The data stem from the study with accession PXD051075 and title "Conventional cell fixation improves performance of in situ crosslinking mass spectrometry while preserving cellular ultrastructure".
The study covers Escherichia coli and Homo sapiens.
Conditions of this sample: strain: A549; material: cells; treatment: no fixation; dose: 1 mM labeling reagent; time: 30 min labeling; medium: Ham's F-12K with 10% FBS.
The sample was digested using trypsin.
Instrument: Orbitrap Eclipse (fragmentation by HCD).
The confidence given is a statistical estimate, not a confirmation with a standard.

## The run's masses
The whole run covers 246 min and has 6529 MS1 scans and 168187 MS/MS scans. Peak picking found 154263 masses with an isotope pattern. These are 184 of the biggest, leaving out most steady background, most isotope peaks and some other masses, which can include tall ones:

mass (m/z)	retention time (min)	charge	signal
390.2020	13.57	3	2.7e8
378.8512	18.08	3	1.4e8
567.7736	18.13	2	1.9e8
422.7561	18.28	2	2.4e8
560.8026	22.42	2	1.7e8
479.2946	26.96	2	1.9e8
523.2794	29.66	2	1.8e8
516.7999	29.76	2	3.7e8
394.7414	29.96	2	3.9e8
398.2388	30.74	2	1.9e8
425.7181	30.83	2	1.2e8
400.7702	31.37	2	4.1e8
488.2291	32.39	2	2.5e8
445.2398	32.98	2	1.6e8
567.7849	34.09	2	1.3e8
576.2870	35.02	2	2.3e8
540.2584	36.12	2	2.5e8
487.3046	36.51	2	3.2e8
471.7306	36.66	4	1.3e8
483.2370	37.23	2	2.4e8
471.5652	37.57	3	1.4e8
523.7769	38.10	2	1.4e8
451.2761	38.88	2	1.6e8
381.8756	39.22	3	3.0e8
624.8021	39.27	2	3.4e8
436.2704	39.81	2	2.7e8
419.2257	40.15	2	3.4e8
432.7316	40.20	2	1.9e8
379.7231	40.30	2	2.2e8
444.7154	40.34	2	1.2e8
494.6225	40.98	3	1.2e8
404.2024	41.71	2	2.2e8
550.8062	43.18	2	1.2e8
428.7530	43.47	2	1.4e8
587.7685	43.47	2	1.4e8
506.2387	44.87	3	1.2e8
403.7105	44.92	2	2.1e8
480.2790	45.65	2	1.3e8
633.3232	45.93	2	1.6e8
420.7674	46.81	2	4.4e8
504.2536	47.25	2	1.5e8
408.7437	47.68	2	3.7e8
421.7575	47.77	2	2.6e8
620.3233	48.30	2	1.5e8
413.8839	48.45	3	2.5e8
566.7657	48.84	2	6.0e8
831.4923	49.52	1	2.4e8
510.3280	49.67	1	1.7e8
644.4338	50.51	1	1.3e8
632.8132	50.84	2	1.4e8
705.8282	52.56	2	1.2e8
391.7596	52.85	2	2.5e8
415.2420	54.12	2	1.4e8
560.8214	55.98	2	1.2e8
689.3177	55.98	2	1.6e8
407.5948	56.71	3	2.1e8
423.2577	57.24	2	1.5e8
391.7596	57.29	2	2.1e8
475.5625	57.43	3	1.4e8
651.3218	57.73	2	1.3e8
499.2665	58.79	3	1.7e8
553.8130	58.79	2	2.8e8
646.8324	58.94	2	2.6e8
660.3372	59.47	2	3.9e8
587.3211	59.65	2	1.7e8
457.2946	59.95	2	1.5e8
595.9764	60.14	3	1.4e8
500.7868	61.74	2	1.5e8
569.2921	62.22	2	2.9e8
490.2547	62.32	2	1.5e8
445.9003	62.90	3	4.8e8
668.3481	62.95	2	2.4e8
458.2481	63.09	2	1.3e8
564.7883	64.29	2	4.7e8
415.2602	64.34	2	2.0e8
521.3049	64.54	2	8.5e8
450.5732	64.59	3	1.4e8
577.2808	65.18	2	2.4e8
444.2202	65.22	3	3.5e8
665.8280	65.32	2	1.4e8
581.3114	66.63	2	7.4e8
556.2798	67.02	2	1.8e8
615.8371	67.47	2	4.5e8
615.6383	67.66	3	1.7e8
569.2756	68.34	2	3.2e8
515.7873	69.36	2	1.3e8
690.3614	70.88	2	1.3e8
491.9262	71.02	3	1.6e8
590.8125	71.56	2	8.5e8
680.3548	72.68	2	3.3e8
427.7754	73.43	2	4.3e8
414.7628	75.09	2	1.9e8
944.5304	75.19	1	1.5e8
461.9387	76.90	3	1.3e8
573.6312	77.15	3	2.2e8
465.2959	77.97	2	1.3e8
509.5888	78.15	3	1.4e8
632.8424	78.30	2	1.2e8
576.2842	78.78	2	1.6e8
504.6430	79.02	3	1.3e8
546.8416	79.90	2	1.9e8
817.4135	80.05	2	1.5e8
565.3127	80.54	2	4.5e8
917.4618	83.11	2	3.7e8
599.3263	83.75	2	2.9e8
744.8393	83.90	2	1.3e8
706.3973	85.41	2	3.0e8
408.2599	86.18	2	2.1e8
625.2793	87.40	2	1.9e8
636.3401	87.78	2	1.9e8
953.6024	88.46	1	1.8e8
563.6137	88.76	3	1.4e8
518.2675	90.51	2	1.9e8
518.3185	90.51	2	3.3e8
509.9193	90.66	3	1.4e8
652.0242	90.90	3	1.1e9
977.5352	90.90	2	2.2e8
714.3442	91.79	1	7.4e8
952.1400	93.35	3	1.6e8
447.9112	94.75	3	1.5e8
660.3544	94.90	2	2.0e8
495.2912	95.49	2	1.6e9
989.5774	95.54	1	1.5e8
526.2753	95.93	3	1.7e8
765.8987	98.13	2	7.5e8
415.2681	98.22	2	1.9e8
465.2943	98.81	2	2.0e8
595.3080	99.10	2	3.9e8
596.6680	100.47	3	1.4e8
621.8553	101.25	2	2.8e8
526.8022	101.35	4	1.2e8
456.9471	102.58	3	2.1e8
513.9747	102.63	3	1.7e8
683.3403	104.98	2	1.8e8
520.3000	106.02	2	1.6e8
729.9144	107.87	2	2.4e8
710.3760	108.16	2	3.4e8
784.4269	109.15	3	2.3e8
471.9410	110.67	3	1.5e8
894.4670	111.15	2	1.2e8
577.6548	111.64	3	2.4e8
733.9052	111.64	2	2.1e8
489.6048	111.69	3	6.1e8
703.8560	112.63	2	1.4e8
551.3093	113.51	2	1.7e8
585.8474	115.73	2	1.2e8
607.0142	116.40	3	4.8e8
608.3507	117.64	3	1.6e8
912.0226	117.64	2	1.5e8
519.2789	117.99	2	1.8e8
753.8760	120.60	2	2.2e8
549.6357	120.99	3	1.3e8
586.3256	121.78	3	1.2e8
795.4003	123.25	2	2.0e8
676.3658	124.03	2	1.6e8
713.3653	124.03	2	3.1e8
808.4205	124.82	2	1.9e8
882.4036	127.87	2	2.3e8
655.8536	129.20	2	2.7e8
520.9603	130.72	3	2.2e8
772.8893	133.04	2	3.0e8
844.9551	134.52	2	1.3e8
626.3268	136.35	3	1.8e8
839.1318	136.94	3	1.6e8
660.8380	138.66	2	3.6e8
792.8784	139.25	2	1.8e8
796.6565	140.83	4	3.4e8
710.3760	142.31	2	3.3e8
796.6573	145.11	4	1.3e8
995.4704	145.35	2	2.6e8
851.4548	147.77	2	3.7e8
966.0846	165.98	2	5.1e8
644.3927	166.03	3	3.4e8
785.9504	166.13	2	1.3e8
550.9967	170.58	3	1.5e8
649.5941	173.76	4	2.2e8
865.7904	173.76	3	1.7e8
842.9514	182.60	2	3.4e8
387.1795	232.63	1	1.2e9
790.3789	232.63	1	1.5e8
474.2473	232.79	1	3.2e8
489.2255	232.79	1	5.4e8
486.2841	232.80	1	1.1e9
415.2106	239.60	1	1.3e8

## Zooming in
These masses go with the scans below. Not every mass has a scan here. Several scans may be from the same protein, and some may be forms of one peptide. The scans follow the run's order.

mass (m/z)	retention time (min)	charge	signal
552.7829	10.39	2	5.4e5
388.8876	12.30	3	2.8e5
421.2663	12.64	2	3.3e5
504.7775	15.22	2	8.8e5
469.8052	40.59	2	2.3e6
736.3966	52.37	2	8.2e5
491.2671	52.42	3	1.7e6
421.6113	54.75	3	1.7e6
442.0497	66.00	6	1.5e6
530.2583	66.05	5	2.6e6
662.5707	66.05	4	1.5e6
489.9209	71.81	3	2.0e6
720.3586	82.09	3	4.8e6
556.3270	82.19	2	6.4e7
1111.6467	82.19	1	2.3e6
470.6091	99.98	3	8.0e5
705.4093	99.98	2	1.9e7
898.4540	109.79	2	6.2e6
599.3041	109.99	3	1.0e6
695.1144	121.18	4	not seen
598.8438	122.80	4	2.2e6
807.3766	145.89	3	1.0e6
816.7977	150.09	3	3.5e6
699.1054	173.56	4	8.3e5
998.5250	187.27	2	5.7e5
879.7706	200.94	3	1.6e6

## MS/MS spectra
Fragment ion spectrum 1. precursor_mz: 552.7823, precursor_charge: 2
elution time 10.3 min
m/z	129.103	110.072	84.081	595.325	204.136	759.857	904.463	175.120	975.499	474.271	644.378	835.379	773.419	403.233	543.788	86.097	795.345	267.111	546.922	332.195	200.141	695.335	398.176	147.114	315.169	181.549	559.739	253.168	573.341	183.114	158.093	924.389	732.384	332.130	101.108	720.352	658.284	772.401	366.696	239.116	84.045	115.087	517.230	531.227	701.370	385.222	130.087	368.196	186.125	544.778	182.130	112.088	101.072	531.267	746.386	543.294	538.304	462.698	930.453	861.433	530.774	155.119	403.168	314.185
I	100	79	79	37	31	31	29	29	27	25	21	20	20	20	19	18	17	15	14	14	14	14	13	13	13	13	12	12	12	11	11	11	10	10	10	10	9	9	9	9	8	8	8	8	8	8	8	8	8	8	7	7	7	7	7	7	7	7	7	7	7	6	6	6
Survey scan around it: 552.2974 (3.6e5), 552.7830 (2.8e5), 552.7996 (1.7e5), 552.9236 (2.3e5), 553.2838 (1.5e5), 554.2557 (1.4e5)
Proposed peptide: IRDVQC[Carbamidomethyl]TGR
How sure: highly likely
Competing matches: none in contention
Source protein: Phosphoribosylformylglycinamidine synthase (PFAS, O15067)
Ion assignments: 595.325 -> b5-NH3 | 175.120 -> y1 | 835.379 -> y7 | 86.097 -> imm. L/I | 253.168 -> b2-NH3 | 158.093 -> y1-NH3 | 720.352 -> y6 | 84.045 -> imm. Q-NH3 | 385.222 -> b3 | 368.196 -> b3-NH3 | 112.088 -> imm. R-NH3 | 101.072 -> imm. Q | 930.453 -> b8
Looks chimeric with: KAMEAVAAQGK [z=2] - 147.114 -> y1 | 200.141 -> b2 | 204.136 -> y2 | 332.195 -> y3 | 403.233 -> y4 | 474.271 -> y5 | 531.267 -> b5 | 573.341 -> y6 | 644.378 -> y7 | 701.370 -> b7 | 773.419 -> y8 | 904.463 -> y9 | 975.499 -> y10

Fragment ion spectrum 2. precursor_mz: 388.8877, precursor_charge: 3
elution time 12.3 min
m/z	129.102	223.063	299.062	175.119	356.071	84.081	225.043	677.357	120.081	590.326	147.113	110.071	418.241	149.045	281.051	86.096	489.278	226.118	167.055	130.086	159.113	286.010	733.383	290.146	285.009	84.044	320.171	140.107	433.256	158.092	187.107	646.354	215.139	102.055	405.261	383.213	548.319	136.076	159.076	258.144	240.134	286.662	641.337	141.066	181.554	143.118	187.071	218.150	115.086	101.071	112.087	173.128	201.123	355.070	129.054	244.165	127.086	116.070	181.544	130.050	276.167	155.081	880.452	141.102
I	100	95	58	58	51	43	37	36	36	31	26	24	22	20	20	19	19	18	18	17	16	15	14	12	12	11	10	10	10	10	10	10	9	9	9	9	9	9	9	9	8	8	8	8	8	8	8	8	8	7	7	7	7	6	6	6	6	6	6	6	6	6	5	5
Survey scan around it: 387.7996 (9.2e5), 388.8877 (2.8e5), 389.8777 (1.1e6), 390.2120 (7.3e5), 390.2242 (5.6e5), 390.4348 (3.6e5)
Proposed peptide: RYLTNKVDR
How sure: highly likely
Competing matches: none in contention
Source protein: Phosphoribosylformylglycinamidine synthase (PFAS, O15067)
Ion assignments: 175.119 -> y1 | 84.081 -> imm. K-NH3 | 86.096 -> imm. L/I | 290.146 -> y2 | 320.171 -> b2 | 433.256 -> b3 | 158.092 -> y1-NH3 | 405.261 -> a3 | 383.213 -> parent-NH3³⁺ | 136.076 -> imm. Y | 112.087 -> imm. R-NH3
Looks chimeric with: VSTASVGR [z=2] - 187.107 -> b2 | 418.241 -> y4 | 489.278 -> y5 | 590.326 -> y6 | 677.357 -> y7

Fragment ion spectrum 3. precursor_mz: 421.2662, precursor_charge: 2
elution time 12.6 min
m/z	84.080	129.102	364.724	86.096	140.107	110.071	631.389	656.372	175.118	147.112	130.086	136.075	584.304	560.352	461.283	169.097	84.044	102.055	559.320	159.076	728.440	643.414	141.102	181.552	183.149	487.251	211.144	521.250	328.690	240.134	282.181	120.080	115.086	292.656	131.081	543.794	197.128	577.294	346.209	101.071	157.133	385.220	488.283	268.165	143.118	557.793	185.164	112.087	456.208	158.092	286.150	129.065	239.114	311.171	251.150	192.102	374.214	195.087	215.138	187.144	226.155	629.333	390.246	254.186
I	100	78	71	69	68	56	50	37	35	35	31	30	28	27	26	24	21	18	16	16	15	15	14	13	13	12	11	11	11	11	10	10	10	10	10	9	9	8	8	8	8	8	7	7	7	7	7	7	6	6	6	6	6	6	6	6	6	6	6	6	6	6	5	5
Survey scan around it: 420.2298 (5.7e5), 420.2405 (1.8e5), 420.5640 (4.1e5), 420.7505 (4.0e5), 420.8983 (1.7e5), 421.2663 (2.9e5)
Proposed peptide: LPAVASKR
How sure: almost certain
Competing matches: none in contention
Source protein: Phosphoribosylformylglycinamidine synthase (PFAS, O15067)
Ion assignments: 84.080 -> imm. K-NH3 | 364.724 -> y7²⁺ | 86.096 -> imm. L/I | 631.389 -> y6 | 175.118 -> y1 | 560.352 -> y5 | 461.283 -> y4 | 728.440 -> y7 | 183.149 -> a2 | 211.144 -> b2 | 282.181 -> b3 | 268.165 -> int PAV | 112.087 -> imm. R-NH3 | 158.092 -> y1-NH3 | 390.246 -> y3 | 254.186 -> a3

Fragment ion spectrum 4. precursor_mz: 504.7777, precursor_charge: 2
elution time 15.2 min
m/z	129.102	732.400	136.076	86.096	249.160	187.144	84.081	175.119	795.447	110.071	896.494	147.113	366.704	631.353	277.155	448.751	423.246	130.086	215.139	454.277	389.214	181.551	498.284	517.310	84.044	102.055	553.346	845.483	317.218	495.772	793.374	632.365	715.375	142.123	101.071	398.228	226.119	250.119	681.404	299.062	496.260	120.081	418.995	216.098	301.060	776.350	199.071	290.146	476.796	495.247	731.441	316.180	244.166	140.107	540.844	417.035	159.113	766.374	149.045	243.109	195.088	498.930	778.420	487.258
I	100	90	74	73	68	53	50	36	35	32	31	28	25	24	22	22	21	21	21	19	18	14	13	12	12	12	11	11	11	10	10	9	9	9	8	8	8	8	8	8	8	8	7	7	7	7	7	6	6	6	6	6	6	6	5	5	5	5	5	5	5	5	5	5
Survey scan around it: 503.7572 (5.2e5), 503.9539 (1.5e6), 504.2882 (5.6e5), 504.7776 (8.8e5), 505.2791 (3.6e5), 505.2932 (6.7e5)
Compared with scan 2, the neutral mass is about 156.10 Da lighter. Recurring here: scan 2's y1 and y2. Moved by the same mass: that scan's b3 to 277.155 (b2 here).
Proposed peptide: YLTNKVDR
How sure: almost certain
Competing matches: none in contention
Source protein: Phosphoribosylformylglycinamidine synthase (PFAS, O15067)
Ion assignments: 732.400 -> y6 | 136.076 -> imm. Y | 86.096 -> imm. L/I | 249.160 -> a2 | 84.081 -> imm. K-NH3 | 175.119 -> y1 | 366.704 -> y6²⁺ | 631.353 -> y5 | 277.155 -> b2 | 423.246 -> y7²⁺ | 389.214 -> y3 | 517.310 -> y4 | 845.483 -> y7 | 495.772 -> parent-H2O²⁺ | 715.375 -> y6-NH3 | 496.260 -> parent-NH3²⁺ | 216.098 -> int TN | 290.146 -> y2 | 316.180 -> y5²⁺
Looks chimeric with: ITNQVHGLK [z=2] - 147.113 -> y1 | 215.139 -> b2 | 317.218 -> y3 | 454.277 -> y4 | 553.346 -> y5 | 681.404 -> y6 | 795.447 -> y7 | 896.494 -> y8

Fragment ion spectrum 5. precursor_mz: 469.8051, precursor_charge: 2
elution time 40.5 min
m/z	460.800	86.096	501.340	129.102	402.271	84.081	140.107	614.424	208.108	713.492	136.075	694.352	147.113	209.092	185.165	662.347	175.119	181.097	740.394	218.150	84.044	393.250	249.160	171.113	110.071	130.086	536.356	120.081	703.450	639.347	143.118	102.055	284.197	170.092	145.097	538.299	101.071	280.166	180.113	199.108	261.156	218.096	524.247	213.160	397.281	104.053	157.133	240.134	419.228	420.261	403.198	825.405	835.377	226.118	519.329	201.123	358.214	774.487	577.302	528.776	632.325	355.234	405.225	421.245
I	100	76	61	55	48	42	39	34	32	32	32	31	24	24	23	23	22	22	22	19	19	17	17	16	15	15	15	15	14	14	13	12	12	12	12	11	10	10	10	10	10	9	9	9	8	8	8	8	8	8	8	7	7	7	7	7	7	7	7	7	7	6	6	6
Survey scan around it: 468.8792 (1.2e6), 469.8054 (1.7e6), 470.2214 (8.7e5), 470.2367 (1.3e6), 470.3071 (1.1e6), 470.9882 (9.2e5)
Proposed peptide: QPVIVK[Propionyl]AK
How sure: highly likely
Competing matches: none in contention
Source protein: Large ribosomal subunit protein uL15 (RPL27A, P46776)
Ion assignments: 460.800 -> parent-H2O²⁺ | 86.096 -> imm. L/I | 501.340 -> y4 | 129.102 -> y1-H2O | 402.271 -> y3 | 84.081 -> imm. K-NH3 | 614.424 -> y5 | 208.108 -> b2-H2O | 713.492 -> y6 | 147.113 -> y1 | 209.092 -> b2-NH3 | 185.165 -> int VI-CO | 218.150 -> y2 | 84.044 -> imm. Q-NH3 | 130.086 -> y1-NH3 | 703.450 -> b6-H2O | 284.197 -> int VK[Propionyl] | 101.071 -> a1 | 213.160 -> int VI | 397.281 -> int IVK[Propionyl] | 420.261 -> b4-H2O | 226.118 -> b2 | 519.329 -> b5-H2O | 201.123 -> y2-NH3 | 774.487 -> b7-H2O | 355.234 -> int VK[Propionyl]A | 421.245 -> b4-NH3

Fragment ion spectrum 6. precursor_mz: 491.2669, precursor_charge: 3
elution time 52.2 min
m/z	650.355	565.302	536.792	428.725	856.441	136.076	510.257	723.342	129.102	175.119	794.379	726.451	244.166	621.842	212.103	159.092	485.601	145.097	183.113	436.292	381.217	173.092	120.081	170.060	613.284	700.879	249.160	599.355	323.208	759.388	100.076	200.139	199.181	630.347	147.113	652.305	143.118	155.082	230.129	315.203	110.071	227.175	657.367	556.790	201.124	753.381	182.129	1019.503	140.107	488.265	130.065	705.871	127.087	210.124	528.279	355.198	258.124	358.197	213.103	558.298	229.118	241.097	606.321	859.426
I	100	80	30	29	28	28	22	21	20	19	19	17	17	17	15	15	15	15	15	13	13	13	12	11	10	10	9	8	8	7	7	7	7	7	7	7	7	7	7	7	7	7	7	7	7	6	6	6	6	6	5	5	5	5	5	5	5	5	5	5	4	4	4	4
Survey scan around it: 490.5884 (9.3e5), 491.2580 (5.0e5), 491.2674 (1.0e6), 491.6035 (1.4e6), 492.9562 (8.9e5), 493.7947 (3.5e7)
Proposed peptide: ATGLGPVDRVETTR
How sure: almost certain
Competing matches: none in contention
Source protein: Phosphoribosylformylglycinamidine synthase (PFAS, O15067)
Ion assignments: 650.355 -> y12²⁺ | 565.302 -> y10²⁺ | 536.792 -> y9²⁺ | 175.119 -> y1 | 621.842 -> y11²⁺ | 212.103 -> b3-H2O | 145.097 -> a2 | 381.217 -> y6²⁺ | 173.092 -> b2 | 700.879 -> y13²⁺ | 155.082 -> b2-H2O | 556.790 -> y10-NH3²⁺ | 201.124 -> int VE-CO | 488.265 -> y8²⁺ | 528.279 -> y9-NH3²⁺ | 229.118 -> int VE | 859.426 -> y7-NH3

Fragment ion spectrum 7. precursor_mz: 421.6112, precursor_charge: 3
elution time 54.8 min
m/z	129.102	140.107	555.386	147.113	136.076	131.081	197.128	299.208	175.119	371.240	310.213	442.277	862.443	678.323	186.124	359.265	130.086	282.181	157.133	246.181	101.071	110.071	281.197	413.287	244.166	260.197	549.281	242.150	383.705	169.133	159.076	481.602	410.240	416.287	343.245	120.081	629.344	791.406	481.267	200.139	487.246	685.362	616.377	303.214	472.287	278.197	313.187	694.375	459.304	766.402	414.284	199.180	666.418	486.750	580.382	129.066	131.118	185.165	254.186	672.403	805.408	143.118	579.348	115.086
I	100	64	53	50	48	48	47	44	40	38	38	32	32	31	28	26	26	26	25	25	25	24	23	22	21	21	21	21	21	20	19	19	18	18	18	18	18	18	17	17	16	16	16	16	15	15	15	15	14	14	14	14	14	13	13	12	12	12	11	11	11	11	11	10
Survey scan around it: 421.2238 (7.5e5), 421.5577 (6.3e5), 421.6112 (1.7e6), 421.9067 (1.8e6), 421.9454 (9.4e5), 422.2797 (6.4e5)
Proposed peptide: GKLPK[Propionyl]QPVIVK
How sure: highly likely
Competing matches: none in contention
Source protein: Large ribosomal subunit protein uL15 (RPL27A, P46776)
Ion assignments: 129.102 -> y1-H2O | 555.386 -> y5 | 147.113 -> y1 | 299.208 -> b3 | 310.213 -> int PVI | 186.124 -> b2 | 359.265 -> y3 | 130.086 -> y1-NH3 | 282.181 -> b3-NH3 | 246.181 -> y2 | 101.071 -> imm. Q | 281.197 -> b3-H2O | 410.240 -> int PK[Propionyl]Q | 278.197 -> y5²⁺ | 666.418 -> y6-NH3 | 580.382 -> b5

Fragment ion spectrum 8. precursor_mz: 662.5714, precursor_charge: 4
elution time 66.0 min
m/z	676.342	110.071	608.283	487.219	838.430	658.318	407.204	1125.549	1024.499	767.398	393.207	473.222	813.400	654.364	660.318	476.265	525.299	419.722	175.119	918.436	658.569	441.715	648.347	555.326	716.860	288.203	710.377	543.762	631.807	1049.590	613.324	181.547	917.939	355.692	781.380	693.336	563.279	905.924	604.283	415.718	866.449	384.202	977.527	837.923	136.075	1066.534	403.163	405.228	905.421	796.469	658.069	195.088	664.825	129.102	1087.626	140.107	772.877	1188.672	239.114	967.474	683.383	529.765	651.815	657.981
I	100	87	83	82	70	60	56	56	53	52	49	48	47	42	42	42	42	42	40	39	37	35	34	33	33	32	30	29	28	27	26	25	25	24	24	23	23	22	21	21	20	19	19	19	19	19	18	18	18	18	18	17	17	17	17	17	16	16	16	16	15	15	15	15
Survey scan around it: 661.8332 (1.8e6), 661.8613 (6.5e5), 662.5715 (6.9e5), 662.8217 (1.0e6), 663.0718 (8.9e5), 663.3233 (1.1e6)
Proposed peptide: YRDAGLHC[Carbamidomethyl]LELGHTGEAGPHAMVR
How sure: almost certain
Competing matches: none in contention
Source protein: Phosphoribosylformylglycinamidine synthase (PFAS, O15067)
Ion assignments: 676.342 -> b6 | 110.071 -> imm. H | 608.283 -> b10²⁺ | 487.219 -> b8²⁺ | 838.430 -> y8 | 658.318 -> parent-NH3⁴⁺ | 407.204 -> b7²⁺ | 1125.549 -> y11 | 1024.499 -> y10 | 767.398 -> y7 | 813.400 -> b7 | 660.318 -> y13²⁺ | 476.265 -> y4 | 419.722 -> y8²⁺ | 175.119 -> y1 | 918.436 -> y17²⁺ M+1 | 658.569 -> parent-NH3⁴⁺ M+1 | 648.347 -> a6 | 716.860 -> y14²⁺ | 710.377 -> y6 | 543.762 -> b9²⁺ | 631.807 -> y12²⁺ | 613.324 -> y5 | 917.939 -> y17²⁺ | 355.692 -> y6²⁺ | 781.380 -> y15²⁺ | 693.336 -> b12²⁺ | 563.279 -> y11²⁺ | 905.924 -> b16²⁺ M+1 | 384.202 -> y7²⁺ | 837.923 -> y16²⁺ | 136.075 -> imm. Y | 403.163 -> int C[Carbamidomethyl]LE | 405.228 -> y3 | 905.421 -> b16²⁺ | 658.069 -> parent-H2O⁴⁺ | 195.088 -> int GH | 664.825 -> b11²⁺ | 239.114 -> int HT | 967.474 -> y9 | 657.981 -> y18³⁺

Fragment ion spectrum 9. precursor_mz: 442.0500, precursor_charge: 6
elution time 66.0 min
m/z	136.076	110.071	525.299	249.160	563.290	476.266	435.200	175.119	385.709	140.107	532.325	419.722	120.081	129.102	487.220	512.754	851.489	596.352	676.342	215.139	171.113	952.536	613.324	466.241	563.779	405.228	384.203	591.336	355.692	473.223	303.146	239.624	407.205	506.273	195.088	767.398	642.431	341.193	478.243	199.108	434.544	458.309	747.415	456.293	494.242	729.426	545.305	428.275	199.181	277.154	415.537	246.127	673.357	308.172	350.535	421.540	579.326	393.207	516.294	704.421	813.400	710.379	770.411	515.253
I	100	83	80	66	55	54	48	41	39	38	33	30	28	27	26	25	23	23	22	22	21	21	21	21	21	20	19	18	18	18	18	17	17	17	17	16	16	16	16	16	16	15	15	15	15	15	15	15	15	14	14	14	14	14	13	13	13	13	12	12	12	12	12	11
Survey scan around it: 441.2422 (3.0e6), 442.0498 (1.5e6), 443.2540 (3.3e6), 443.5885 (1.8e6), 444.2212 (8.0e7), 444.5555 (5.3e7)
The same neutral mass as scan 8, in a different charge state and at about the same time. The peaks in common include that scan's y3, y4, y5, y6, y6²⁺, y7, y7²⁺ and y8²⁺.
Proposed peptide: YRDAGLHC[Carbamidomethyl]LELGHTGEAGPHAMVR
How sure: almost certain
Competing matches: none in contention
Source protein: Phosphoribosylformylglycinamidine synthase (PFAS, O15067)
Ion assignments: 136.076 -> imm. Y | 110.071 -> imm. H | 476.266 -> y4 | 435.200 -> b3 | 175.119 -> y1 | 419.722 -> y8²⁺ | 487.220 -> b8²⁺ | 512.754 -> y10²⁺ | 676.342 -> b6 | 613.324 -> y5 | 405.228 -> y3 | 384.203 -> y7²⁺ | 355.692 -> y6²⁺ | 303.146 -> b2-NH3 | 407.205 -> b7²⁺ | 767.398 -> y7 | 478.243 -> y14³⁺ | 308.172 -> int GLH | 421.540 -> y12³⁺ | 813.400 -> b7 | 710.379 -> y6

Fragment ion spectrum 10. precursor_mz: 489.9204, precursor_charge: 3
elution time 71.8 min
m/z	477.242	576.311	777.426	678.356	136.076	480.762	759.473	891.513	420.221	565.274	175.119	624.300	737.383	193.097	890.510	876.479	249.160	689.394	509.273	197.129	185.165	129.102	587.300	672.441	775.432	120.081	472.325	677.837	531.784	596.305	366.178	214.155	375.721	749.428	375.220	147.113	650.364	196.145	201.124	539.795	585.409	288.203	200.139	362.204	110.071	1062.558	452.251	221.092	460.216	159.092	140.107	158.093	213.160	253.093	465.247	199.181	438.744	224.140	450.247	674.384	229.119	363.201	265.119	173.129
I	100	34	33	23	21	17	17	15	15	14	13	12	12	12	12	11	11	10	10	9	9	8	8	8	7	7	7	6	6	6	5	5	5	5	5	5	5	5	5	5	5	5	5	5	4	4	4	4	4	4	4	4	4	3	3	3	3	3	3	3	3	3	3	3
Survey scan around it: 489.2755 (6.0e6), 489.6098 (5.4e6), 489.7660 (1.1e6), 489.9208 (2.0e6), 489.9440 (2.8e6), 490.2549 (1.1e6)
Proposed peptide: LYEWTTEKELR
How sure: almost certain
Competing matches: none in contention
Source protein: DNA damage-binding protein 1 (DDB1, Q16531)
Ion assignments: 136.076 -> imm. Y | 175.119 -> y1 | 876.479 -> y7 | 249.160 -> a2 | 587.300 -> y9-H2O²⁺ | 775.432 -> y6 | 677.837 -> y10²⁺ | 531.784 -> y8²⁺ | 596.305 -> y9²⁺ | 288.203 -> y2 | 1062.558 -> y8 | 159.092 -> imm. W | 158.093 -> y1-NH3 | 438.744 -> y7²⁺ | 674.384 -> y5

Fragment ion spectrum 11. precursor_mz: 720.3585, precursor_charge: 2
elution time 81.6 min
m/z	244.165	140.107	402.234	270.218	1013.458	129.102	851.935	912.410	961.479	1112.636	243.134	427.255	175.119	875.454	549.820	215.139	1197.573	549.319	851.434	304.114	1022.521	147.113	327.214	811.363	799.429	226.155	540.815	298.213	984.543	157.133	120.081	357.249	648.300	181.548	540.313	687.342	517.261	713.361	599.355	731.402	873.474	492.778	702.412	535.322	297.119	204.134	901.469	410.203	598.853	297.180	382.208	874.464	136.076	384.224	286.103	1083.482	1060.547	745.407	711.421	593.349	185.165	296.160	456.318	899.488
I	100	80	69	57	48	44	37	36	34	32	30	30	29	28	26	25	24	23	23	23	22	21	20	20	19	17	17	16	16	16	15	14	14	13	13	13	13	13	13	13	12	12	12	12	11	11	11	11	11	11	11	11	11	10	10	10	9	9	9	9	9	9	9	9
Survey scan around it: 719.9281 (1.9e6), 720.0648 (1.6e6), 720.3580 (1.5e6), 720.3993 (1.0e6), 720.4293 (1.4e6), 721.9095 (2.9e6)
Proposed peptide: LEK[Propionyl]TTYMDPTGK
How sure: highly likely
Competing matches: none in contention
Source protein: ADP-sugar pyrophosphatase (NUDT5, Q9UKK9)
Ion assignments: 402.234 -> y4 | 1013.458 -> y9 | 129.102 -> y1-H2O | 912.410 -> y8 | 243.134 -> b2 | 427.255 -> b3 | 215.139 -> a2 | 1197.573 -> y10 | 147.113 -> y1 | 811.363 -> y7 | 648.300 -> y6 | 517.261 -> y5 | 204.134 -> y2 | 136.076 -> imm. Y | 384.224 -> y4-H2O

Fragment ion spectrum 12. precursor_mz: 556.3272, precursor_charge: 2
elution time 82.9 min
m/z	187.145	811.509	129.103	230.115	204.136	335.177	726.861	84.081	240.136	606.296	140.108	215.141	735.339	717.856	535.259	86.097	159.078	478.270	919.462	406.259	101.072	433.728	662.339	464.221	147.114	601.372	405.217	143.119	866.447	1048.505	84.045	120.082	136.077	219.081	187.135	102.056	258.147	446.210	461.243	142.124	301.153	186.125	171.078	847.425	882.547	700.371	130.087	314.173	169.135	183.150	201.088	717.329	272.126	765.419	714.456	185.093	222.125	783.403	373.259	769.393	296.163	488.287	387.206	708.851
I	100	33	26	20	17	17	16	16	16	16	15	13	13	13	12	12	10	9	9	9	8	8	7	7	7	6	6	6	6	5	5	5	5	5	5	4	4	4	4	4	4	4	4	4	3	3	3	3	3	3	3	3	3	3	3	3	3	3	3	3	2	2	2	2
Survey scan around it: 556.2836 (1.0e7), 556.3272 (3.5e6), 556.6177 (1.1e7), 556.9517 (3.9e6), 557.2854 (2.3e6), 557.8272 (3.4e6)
Proposed peptide: TGAAPIIDVVR
How sure: almost certain
Competing matches: none in contention
Source protein: Large ribosomal subunit protein uL15 (RPL27A, P46776)
Ion assignments: 811.509 -> y7 | 230.115 -> b3 | 86.097 -> imm. L/I | 159.078 -> b2 | 406.259 -> y7²⁺ | 601.372 -> y5 | 301.153 -> b4 | 882.547 -> y8 | 714.456 -> y6 | 373.259 -> y3 | 488.287 -> y4

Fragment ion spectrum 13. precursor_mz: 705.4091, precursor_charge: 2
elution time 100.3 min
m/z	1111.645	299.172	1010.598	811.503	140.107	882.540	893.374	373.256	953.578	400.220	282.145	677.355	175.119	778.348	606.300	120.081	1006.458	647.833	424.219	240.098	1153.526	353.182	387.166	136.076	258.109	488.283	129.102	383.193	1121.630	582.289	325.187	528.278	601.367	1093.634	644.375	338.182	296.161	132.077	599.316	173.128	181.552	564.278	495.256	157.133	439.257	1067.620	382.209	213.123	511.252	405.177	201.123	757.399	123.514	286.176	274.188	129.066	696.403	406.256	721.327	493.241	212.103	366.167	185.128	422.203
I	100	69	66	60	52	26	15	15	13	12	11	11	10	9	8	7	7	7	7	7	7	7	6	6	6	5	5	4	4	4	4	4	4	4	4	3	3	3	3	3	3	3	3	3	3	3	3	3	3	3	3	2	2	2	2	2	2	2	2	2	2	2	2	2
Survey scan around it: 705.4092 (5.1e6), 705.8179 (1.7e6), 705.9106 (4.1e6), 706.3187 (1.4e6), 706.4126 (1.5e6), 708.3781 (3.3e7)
Against scan 12, this peptide measures about 298.16 Da heavier. Recurring here: that scan's y3, y4, y5, y7, y7²⁺ and y8. Moved by the same mass: that scan's b3 to 528.278 (b5 here), b4 to 599.316 (b6 here).
Proposed peptide: NK[Propionyl]TGAAPIIDVVR
How sure: highly likely
Competing matches: none in contention
Source protein: Large ribosomal subunit protein uL15 (RPL27A, P46776)
Ion assignments: 1111.645 -> y11 | 299.172 -> b2 | 1010.598 -> y10 | 811.503 -> y7 | 882.540 -> y8 | 373.256 -> y3 | 953.578 -> y9 | 400.220 -> b3 | 282.145 -> b2-NH3 | 175.119 -> y1 | 488.283 -> y4 | 383.193 -> b3-NH3 | 582.289 -> b6-NH3 | 528.278 -> b5 | 601.367 -> y5 | 1093.634 -> y11-H2O | 599.316 -> b6 | 439.257 -> int PIID | 382.209 -> b3-H2O | 511.252 -> b5-NH3 | 286.176 -> int K[Propionyl]T | 274.188 -> y2 | 129.066 -> int GA | 696.403 -> parent-H2O²⁺ | 406.256 -> y7²⁺

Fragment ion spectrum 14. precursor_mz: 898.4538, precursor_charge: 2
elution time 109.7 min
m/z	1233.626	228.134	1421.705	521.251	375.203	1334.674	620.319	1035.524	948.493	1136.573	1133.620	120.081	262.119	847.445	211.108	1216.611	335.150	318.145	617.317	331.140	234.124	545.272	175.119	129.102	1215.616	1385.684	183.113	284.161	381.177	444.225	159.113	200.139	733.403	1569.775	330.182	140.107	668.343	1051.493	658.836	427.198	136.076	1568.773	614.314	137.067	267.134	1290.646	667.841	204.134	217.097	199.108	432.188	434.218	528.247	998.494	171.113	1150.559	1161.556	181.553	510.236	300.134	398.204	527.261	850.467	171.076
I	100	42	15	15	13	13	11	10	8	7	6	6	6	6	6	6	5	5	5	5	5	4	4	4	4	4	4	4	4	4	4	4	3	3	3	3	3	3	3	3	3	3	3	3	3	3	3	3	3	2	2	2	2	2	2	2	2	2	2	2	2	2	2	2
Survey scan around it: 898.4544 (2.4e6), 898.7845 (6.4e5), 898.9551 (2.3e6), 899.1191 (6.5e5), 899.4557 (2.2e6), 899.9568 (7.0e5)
Proposed peptide: LNFSTPTSTNIVSVC[Carbamidomethyl]R
How sure: almost certain
Competing matches: none in contention
Source protein: Phosphoribosylformylglycinamidine synthase (PFAS, O15067)
Ion assignments: 1233.626 -> y11 | 228.134 -> b2 | 1421.705 -> y13 | 521.251 -> y4 | 375.203 -> b3 | 1334.674 -> y12 | 620.319 -> y5 | 1035.524 -> y9 | 948.493 -> y8 | 1136.573 -> y10 | 120.081 -> imm. F | 262.119 -> int NF | 847.445 -> y7 | 211.108 -> b2-NH3 | 1216.611 -> y11-H2O M+1 | 335.150 -> y2 | 617.317 -> y11²⁺ | 234.124 -> int NF-CO | 545.272 -> b5-H2O | 175.119 -> y1 | 1215.616 -> y11-H2O | 444.225 -> b4-H2O | 200.139 -> a2 | 733.403 -> y6 | 1569.775 -> y14 M+1 | 668.343 -> y12²⁺ M+1 | 658.836 -> y12-H2O²⁺ | 1568.773 -> y14 | 614.314 -> int PTSTNI | 667.841 -> y12²⁺ | 199.108 -> int TP | 434.218 -> y3 | 171.113 -> int TP-CO

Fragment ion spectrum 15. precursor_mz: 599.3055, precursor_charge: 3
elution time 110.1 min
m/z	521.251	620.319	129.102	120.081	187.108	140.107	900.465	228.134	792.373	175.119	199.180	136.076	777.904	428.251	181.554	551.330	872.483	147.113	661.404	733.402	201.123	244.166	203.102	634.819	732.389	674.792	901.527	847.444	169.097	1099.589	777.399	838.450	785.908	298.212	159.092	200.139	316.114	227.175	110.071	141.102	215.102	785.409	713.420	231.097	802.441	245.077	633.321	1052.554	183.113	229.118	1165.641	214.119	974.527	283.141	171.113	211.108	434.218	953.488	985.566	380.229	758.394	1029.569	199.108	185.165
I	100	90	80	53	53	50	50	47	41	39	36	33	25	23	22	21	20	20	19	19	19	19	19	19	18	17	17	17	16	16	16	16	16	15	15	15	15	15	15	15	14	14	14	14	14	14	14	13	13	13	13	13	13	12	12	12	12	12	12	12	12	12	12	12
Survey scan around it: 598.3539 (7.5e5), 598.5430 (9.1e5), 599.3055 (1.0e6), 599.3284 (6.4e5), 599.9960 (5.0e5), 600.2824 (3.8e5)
The same neutral mass as scan 14, in a different charge state and at about the same time. The peaks in common include that scan's b2, y1, y3, y4, y5, y6 and y7.
Proposed peptide: LNFSTPTSTNIVSVC[Carbamidomethyl]R
How sure: highly likely
Competing matches: none in contention
Source protein: Phosphoribosylformylglycinamidine synthase (PFAS, O15067)
Ion assignments: 521.251 -> y4 | 620.319 -> y5 | 120.081 -> imm. F | 228.134 -> b2 | 175.119 -> y1 | 428.251 -> int TNIV | 733.402 -> y6 | 847.444 -> y7 | 200.139 -> a2 | 211.108 -> b2-NH3 | 434.218 -> y3

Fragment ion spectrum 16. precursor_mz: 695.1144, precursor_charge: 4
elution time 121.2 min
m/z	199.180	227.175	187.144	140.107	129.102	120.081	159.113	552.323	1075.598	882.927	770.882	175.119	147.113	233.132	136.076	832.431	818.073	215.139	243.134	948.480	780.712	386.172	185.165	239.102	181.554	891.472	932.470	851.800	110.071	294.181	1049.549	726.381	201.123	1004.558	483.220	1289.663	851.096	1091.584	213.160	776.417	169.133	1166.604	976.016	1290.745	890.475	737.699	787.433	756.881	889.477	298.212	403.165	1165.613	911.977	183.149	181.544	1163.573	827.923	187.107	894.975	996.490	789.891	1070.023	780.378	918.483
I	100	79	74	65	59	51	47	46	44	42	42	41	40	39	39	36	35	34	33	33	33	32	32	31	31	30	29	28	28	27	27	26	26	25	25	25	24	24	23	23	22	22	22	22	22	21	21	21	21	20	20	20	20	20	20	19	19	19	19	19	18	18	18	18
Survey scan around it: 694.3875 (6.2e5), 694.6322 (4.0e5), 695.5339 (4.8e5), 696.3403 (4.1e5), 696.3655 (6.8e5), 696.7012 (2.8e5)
Proposed peptide: LLVLEAFQVSHPC[Carbamidomethyl]RQPDTPTELRA
How sure: highly likely
Competing matches: none in contention
Source protein: Maleylacetoacetate isomerase (GSTZ1, O43708)
Ion assignments: 199.180 -> a2 | 227.175 -> b2 | 120.081 -> imm. F | 882.927 -> y15²⁺ | 770.882 -> y13²⁺ | 818.073 -> y21³⁺ | 780.712 -> y20³⁺ M+1 | 110.071 -> imm. H | 851.096 -> y22³⁺ | 787.433 -> y7 | 996.490 -> y17²⁺ | 1070.023 -> y18²⁺ | 780.378 -> y20³⁺

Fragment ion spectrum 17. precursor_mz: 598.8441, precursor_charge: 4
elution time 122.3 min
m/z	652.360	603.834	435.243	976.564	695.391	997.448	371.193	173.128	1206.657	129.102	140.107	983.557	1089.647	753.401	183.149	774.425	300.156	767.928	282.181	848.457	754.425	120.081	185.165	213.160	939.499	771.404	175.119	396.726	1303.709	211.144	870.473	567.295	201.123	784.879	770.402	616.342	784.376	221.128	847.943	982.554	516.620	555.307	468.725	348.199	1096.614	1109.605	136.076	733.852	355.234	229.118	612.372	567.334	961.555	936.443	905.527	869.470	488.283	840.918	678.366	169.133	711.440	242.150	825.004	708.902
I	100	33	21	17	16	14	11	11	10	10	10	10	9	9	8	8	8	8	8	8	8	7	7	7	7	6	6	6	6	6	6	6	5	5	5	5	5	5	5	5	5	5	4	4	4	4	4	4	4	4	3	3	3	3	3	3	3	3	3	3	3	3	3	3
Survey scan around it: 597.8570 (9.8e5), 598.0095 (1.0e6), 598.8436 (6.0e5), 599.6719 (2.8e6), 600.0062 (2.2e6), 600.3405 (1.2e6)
Proposed peptide: KPPMLQPLALPPGLSVHQALER
How sure: almost certain
Competing matches: none in contention
Source protein: Phosphoribosylformylglycinamidine synthase (PFAS, O15067)
Ion assignments: 652.360 -> y12²⁺ | 603.834 -> y11²⁺ | 435.243 -> y12³⁺ | 976.564 -> b9 | 695.391 -> b6 | 173.128 -> int LS-CO | 1206.657 -> y11 | 1089.647 -> b10 | 753.401 -> y6 | 183.149 -> int PL-CO | 282.181 -> int PLA | 939.499 -> y8 | 175.119 -> y1 | 396.726 -> b7²⁺ | 1303.709 -> y12 | 211.144 -> int PL | 567.295 -> int PPMLQ | 201.123 -> int LS | 616.342 -> y5 | 555.307 -> y10²⁺ | 348.199 -> b6²⁺ | 1109.605 -> y10 | 567.334 -> b5 | 961.555 -> y18-NH3²⁺ | 905.527 -> b8 | 488.283 -> y4 | 678.366 -> b6-NH3 | 242.150 -> int LQ | 708.902 -> y13²⁺

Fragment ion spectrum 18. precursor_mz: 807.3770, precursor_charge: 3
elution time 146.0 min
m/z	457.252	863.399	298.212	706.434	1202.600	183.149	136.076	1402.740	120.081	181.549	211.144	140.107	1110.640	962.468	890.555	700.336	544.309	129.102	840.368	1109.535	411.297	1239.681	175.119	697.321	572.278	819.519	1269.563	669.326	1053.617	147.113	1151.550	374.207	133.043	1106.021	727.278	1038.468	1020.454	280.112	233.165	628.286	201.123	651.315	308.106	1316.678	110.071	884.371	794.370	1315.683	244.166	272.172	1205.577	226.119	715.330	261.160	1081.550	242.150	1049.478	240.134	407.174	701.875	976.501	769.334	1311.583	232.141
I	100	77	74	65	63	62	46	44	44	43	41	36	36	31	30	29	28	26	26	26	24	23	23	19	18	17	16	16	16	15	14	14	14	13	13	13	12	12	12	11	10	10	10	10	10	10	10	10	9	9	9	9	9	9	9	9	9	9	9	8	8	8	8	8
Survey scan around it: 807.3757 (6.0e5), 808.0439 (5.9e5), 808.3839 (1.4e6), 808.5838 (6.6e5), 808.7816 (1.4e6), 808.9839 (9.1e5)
Proposed peptide: FLYGC[Carbamidomethyl]QAPTIC[Carbamidomethyl]FVYQDPQGR
How sure: almost certain
Competing matches: none in contention
Source protein: DNA damage-binding protein 1 (DDB1, Q16531)
Ion assignments: 457.252 -> y4 | 863.399 -> y7 | 136.076 -> imm. Y | 120.081 -> imm. F | 962.468 -> y8 | 700.336 -> y6 | 840.368 -> b7 | 1109.535 -> y9 | 175.119 -> y1 | 572.278 -> y5 | 1269.563 -> y10 | 1151.550 -> b10 | 133.043 -> imm. C(cam) | 1038.468 -> b9 | 1020.454 -> b9-H2O | 233.165 -> a2 | 261.160 -> b2 | 407.174 -> int C[Carbamidomethyl]FV | 769.334 -> b6 | 1311.583 -> b11 | 232.141 -> y2

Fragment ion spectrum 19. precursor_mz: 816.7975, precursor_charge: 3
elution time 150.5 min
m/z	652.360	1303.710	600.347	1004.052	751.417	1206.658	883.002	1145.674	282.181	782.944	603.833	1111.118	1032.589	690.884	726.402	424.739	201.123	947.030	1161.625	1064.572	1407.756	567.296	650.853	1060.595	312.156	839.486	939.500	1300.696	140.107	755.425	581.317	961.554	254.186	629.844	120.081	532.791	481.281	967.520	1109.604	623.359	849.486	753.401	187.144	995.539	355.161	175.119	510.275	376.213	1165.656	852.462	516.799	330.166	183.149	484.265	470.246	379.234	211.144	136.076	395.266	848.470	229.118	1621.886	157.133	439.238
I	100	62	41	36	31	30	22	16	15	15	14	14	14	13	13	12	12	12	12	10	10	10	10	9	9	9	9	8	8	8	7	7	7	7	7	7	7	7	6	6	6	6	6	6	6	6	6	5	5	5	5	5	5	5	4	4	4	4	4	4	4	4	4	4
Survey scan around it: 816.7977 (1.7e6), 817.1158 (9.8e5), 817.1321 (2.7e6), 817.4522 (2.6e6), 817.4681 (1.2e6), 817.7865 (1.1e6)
Against scan 17, this peptide measures about 56.02 Da heavier. Shared peaks include that scan's y1, y6, y8, y10, y11, y11²⁺, y12 and y12²⁺. Shifted by that mass, divided by the ion's charge: that scan's b5 to 623.359, b6 to 751.417, b6²⁺ to 376.213, b7²⁺ to 424.739, b8 to 961.554.
Proposed peptide: K[Propionyl]PPMLQPLALPPGLSVHQALER
How sure: more likely than not
Competing matches: none in contention
Source protein: Phosphoribosylformylglycinamidine synthase (PFAS, O15067), if the peptide is right
Ion assignments: 652.360 -> y12²⁺ | 1303.710 -> y12 | 751.417 -> b6 | 1206.658 -> y11 | 1145.674 -> b10 | 282.181 -> b2 | 603.833 -> y11²⁺ | 1032.589 -> b9 | 424.739 -> b7²⁺ | 201.123 -> int LS | 567.296 -> int PPMLQ | 839.486 -> b16-H2O²⁺ | 939.500 -> y8 | 755.425 -> y21³⁺ | 961.554 -> b8 | 254.186 -> a2 | 481.281 -> b8²⁺ | 1109.604 -> y10 | 623.359 -> b5 | 849.486 -> y16²⁺ | 753.401 -> y6 | 175.119 -> y1 | 510.275 -> b4 | 376.213 -> b6²⁺ | 852.462 -> y7 | 516.799 -> b9²⁺ | 183.149 -> int PL-CO | 470.246 -> int PMLQ | 379.234 -> b3 | 211.144 -> int PL | 395.266 -> int PLAL | 848.470 -> b7 | 157.133 -> a1 | 439.238 -> int PPML

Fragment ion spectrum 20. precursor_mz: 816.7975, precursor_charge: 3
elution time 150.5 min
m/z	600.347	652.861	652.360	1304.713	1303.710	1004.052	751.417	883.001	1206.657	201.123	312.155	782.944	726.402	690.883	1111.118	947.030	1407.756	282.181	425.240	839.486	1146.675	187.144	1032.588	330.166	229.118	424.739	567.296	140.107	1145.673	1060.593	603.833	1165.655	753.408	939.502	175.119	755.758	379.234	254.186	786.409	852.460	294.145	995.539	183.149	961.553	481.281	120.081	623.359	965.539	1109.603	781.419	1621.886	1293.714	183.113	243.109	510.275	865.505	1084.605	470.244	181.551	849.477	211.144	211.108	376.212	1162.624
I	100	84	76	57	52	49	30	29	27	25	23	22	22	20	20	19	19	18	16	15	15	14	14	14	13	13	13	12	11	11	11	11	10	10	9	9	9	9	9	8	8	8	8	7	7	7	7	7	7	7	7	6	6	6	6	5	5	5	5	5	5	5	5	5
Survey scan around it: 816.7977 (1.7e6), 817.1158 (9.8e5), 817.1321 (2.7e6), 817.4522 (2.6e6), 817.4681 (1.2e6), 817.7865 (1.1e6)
Against scan 17, the neutral mass is about 56.02 Da heavier. Recurring here: scan 17's y1, y8, y10, y11, y11²⁺, y12 and y12²⁺. Shifted by that mass, divided by the ion's charge: scan 17's b5 to 623.359, b6 to 751.417, b6²⁺ to 376.212, b7²⁺ to 424.739, b8 to 961.553.
Proposed peptide: K[Propionyl]PPMLQPLALPPGLSVHQALER
How sure: highly likely
Competing matches: none in contention
Source protein: Phosphoribosylformylglycinamidine synthase (PFAS, O15067)
Ion assignments: 652.861 -> y12²⁺ M+1 | 652.360 -> y12²⁺ | 1304.713 -> y12 M+1 | 1303.710 -> y12 | 751.417 -> b6 | 1206.657 -> y11 | 282.181 -> b2 | 839.486 -> b16-H2O²⁺ | 1146.675 -> b10 M+1 | 1032.588 -> b9 | 424.739 -> b7²⁺ | 567.296 -> int PPMLQ | 1145.673 -> b10 | 603.833 -> y11²⁺ | 939.502 -> y8 | 175.119 -> y1 | 379.234 -> b3 | 254.186 -> a2 | 852.460 -> y7 | 961.553 -> b8 | 481.281 -> b8²⁺ | 623.359 -> b5 | 1109.603 -> y10 | 510.275 -> b4 | 470.244 -> int PMLQ | 376.212 -> b6²⁺

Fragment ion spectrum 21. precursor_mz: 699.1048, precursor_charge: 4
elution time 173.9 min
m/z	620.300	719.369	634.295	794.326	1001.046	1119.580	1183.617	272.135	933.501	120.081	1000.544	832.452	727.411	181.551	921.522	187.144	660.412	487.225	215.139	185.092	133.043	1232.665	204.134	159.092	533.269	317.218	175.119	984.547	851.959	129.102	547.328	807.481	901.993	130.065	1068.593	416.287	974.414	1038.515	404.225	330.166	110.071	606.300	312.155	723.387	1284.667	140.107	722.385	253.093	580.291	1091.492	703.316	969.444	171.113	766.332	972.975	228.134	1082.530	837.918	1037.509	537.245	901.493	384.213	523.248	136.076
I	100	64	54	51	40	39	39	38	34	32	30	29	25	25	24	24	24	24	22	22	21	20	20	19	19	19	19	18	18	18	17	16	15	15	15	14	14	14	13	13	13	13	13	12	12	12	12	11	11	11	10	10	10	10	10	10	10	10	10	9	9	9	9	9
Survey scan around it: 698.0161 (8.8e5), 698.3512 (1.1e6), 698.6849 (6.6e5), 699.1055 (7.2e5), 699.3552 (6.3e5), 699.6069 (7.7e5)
Proposed peptide: RN[Deamidated]QSFC[Carbamidomethyl]PTVNLDKLWTLVSEQTR
How sure: almost certain
Competing matches: none in contention
Source protein: Large ribosomal subunit protein uL15 (RPL27A, P46776)
Ion assignments: 620.300 -> y5 | 719.369 -> y6 | 634.295 -> b5 | 794.326 -> b6 | 1001.046 -> y17²⁺ M+1 | 1119.580 -> y9 | 272.135 -> b2 | 933.501 -> y8 | 120.081 -> imm. F | 1000.544 -> y17²⁺ | 832.452 -> y7 | 187.144 -> int TL-CO | 487.225 -> b4 | 215.139 -> int TL | 133.043 -> imm. C(cam) | 1232.665 -> y10 | 159.092 -> imm. W | 533.269 -> y4 | 175.119 -> y1 | 851.959 -> y14²⁺ | 901.993 -> y15²⁺ M+1 | 974.414 -> b8-H2O | 404.225 -> y3 | 606.300 -> a5 | 1091.492 -> b9 | 766.332 -> a6 | 972.975 -> b16-NH3²⁺ | 228.134 -> int NL | 837.918 -> b14²⁺ | 537.245 -> b9-H2O²⁺ | 901.493 -> y15²⁺

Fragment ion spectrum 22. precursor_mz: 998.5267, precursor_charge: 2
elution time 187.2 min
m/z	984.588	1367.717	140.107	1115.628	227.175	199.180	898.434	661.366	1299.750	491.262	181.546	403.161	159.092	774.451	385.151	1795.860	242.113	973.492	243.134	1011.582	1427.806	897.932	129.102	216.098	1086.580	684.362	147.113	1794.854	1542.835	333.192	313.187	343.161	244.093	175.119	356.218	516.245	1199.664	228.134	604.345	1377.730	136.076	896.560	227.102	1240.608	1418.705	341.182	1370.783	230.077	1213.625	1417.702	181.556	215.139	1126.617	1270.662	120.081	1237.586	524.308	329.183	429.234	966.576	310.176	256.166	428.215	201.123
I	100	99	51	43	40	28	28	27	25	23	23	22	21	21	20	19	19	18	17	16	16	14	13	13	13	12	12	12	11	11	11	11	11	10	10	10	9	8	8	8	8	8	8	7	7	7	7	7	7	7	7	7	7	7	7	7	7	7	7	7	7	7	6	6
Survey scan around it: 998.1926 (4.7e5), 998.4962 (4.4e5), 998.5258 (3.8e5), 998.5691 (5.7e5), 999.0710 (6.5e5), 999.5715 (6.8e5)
Proposed peptide: ESWLLPGSN[Deamidated]DLLLEVGPR
How sure: almost certain
Competing matches: none in contention
Source protein: Phosphoribosylformylglycinamidine synthase (PFAS, O15067)
Ion assignments: 1367.717 -> y13 | 403.161 -> b3 | 159.092 -> imm. W | 385.151 -> b3-H2O | 242.113 -> int PGS | 1011.582 -> y9 | 684.362 -> y13²⁺ | 175.119 -> y1 | 356.218 -> int LLE | 516.245 -> b4 | 896.560 -> y8 | 1126.617 -> y10 | 1270.662 -> y12

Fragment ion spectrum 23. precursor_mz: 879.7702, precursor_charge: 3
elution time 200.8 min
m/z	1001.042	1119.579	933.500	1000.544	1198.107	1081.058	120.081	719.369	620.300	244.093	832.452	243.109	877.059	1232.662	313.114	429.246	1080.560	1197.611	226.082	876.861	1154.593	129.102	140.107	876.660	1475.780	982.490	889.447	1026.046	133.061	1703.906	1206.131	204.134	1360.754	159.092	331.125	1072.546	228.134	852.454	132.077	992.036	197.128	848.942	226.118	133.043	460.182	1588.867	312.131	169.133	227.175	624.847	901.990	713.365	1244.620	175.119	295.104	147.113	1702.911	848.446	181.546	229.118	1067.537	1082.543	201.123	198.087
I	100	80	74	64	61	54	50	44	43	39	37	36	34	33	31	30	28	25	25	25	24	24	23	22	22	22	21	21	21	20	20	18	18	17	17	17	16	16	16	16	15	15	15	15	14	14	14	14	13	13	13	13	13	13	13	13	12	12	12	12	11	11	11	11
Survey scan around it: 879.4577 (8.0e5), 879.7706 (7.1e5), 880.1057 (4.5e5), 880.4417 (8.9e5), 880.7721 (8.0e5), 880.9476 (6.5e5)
Relative to scan 21, this peptide measures about 156.10 Da lighter. Shared peaks include that scan's y1, y5, y6, y7, y8, y9 and y10.
Proposed peptide: NQSFC[Carbamidomethyl]PTVN[Deamidated]LDKLWTLVSEQTR
How sure: almost certain
Competing matches: none in contention
Source protein: Large ribosomal subunit protein uL15 (RPL27A, P46776)
Ion assignments: 1001.042 -> y17²⁺ | 1119.579 -> y9 | 933.500 -> y8 | 1198.107 -> y20²⁺ | 1081.058 -> y18²⁺ | 120.081 -> imm. F | 719.369 -> y6 | 620.300 -> y5 | 832.452 -> y7 | 243.109 -> b2 | 1232.662 -> y10 | 313.114 -> b3-NH3 | 226.082 -> b2-NH3 | 1154.593 -> y19²⁺ | 1475.780 -> y12 | 1703.906 -> y14 | 1360.754 -> y11 | 159.092 -> imm. W | 1072.546 -> y18-NH3²⁺ | 852.454 -> y14²⁺ | 992.036 -> y17-H2O²⁺ | 133.043 -> imm. C(cam) | 460.182 -> b4-NH3 | 1588.867 -> y13 | 312.131 -> b3-H2O | 901.990 -> y15²⁺ | 175.119 -> y1 | 229.118 -> int N[Deamidated]L | 201.123 -> int TV

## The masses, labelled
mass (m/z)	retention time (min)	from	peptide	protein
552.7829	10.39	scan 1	IRDVQC[Carbamidomethyl]TGR	PFAS
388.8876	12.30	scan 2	RYLTNKVDR	PFAS
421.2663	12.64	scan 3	LPAVASKR	PFAS
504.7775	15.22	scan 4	YLTNKVDR	PFAS
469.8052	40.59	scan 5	QPVIVK[Propionyl]AK	RPL27A
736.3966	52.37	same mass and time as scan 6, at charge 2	ATGLGPVDRVETTR	PFAS
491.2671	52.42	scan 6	ATGLGPVDRVETTR	PFAS
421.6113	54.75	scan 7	GKLPK[Propionyl]QPVIVK	RPL27A
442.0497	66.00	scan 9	YRDAGLHC[Carbamidomethyl]LELGHTGEAGPHAMVR	PFAS
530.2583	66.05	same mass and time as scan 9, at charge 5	YRDAGLHC[Carbamidomethyl]LELGHTGEAGPHAMVR	PFAS
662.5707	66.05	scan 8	YRDAGLHC[Carbamidomethyl]LELGHTGEAGPHAMVR	PFAS
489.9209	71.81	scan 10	LYEWTTEKELR	DDB1
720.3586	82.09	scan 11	LEK[Propionyl]TTYMDPTGK	NUDT5
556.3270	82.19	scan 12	TGAAPIIDVVR	RPL27A
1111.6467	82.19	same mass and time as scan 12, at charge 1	TGAAPIIDVVR	RPL27A
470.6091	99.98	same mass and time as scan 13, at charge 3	NK[Propionyl]TGAAPIIDVVR	RPL27A
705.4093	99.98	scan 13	NK[Propionyl]TGAAPIIDVVR	RPL27A
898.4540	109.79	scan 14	LNFSTPTSTNIVSVC[Carbamidomethyl]R	PFAS
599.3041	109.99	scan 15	LNFSTPTSTNIVSVC[Carbamidomethyl]R	PFAS
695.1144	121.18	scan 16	LLVLEAFQVSHPC[Carbamidomethyl]RQPDTPTELRA	GSTZ1
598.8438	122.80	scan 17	KPPMLQPLALPPGLSVHQALER	PFAS
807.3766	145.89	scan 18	FLYGC[Carbamidomethyl]QAPTIC[Carbamidomethyl]FVYQDPQGR	DDB1
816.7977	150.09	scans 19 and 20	K[Propionyl]PPMLQPLALPPGLSVHQALER	PFAS
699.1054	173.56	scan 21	RN[Deamidated]QSFC[Carbamidomethyl]PTVNLDKLWTLVSEQTR	RPL27A
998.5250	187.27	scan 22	ESWLLPGSN[Deamidated]DLLLEVGPR	PFAS
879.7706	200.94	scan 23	NQSFC[Carbamidomethyl]PTVN[Deamidated]LDKLWTLVSEQTR	RPL27A

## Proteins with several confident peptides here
- Scans 1, 2, 3, 4, 6, 8, 9, 14, 15, 17, 20 and 22: 9 peptides of Phosphoribosylformylglycinamidine synthase (PFAS, O15067). These scans cover residues 76-123, 331-339, 646-667, 671-686 and 968-991 of its 1338 residues. Scan 19 may belong here too.
- Scans 5, 7, 12, 13, 21 and 23: 6 peptides of Large ribosomal subunit protein uL15 (RPL27A, P46776). These scans cover residues 65-87, 93-105 and 115-127 of its 148 residues.
- Scans 10 and 18: 2 peptides of DNA damage-binding protein 1 (DDB1, Q16531). These scans cover residues 169-188 and 890-900 of its 1140 residues.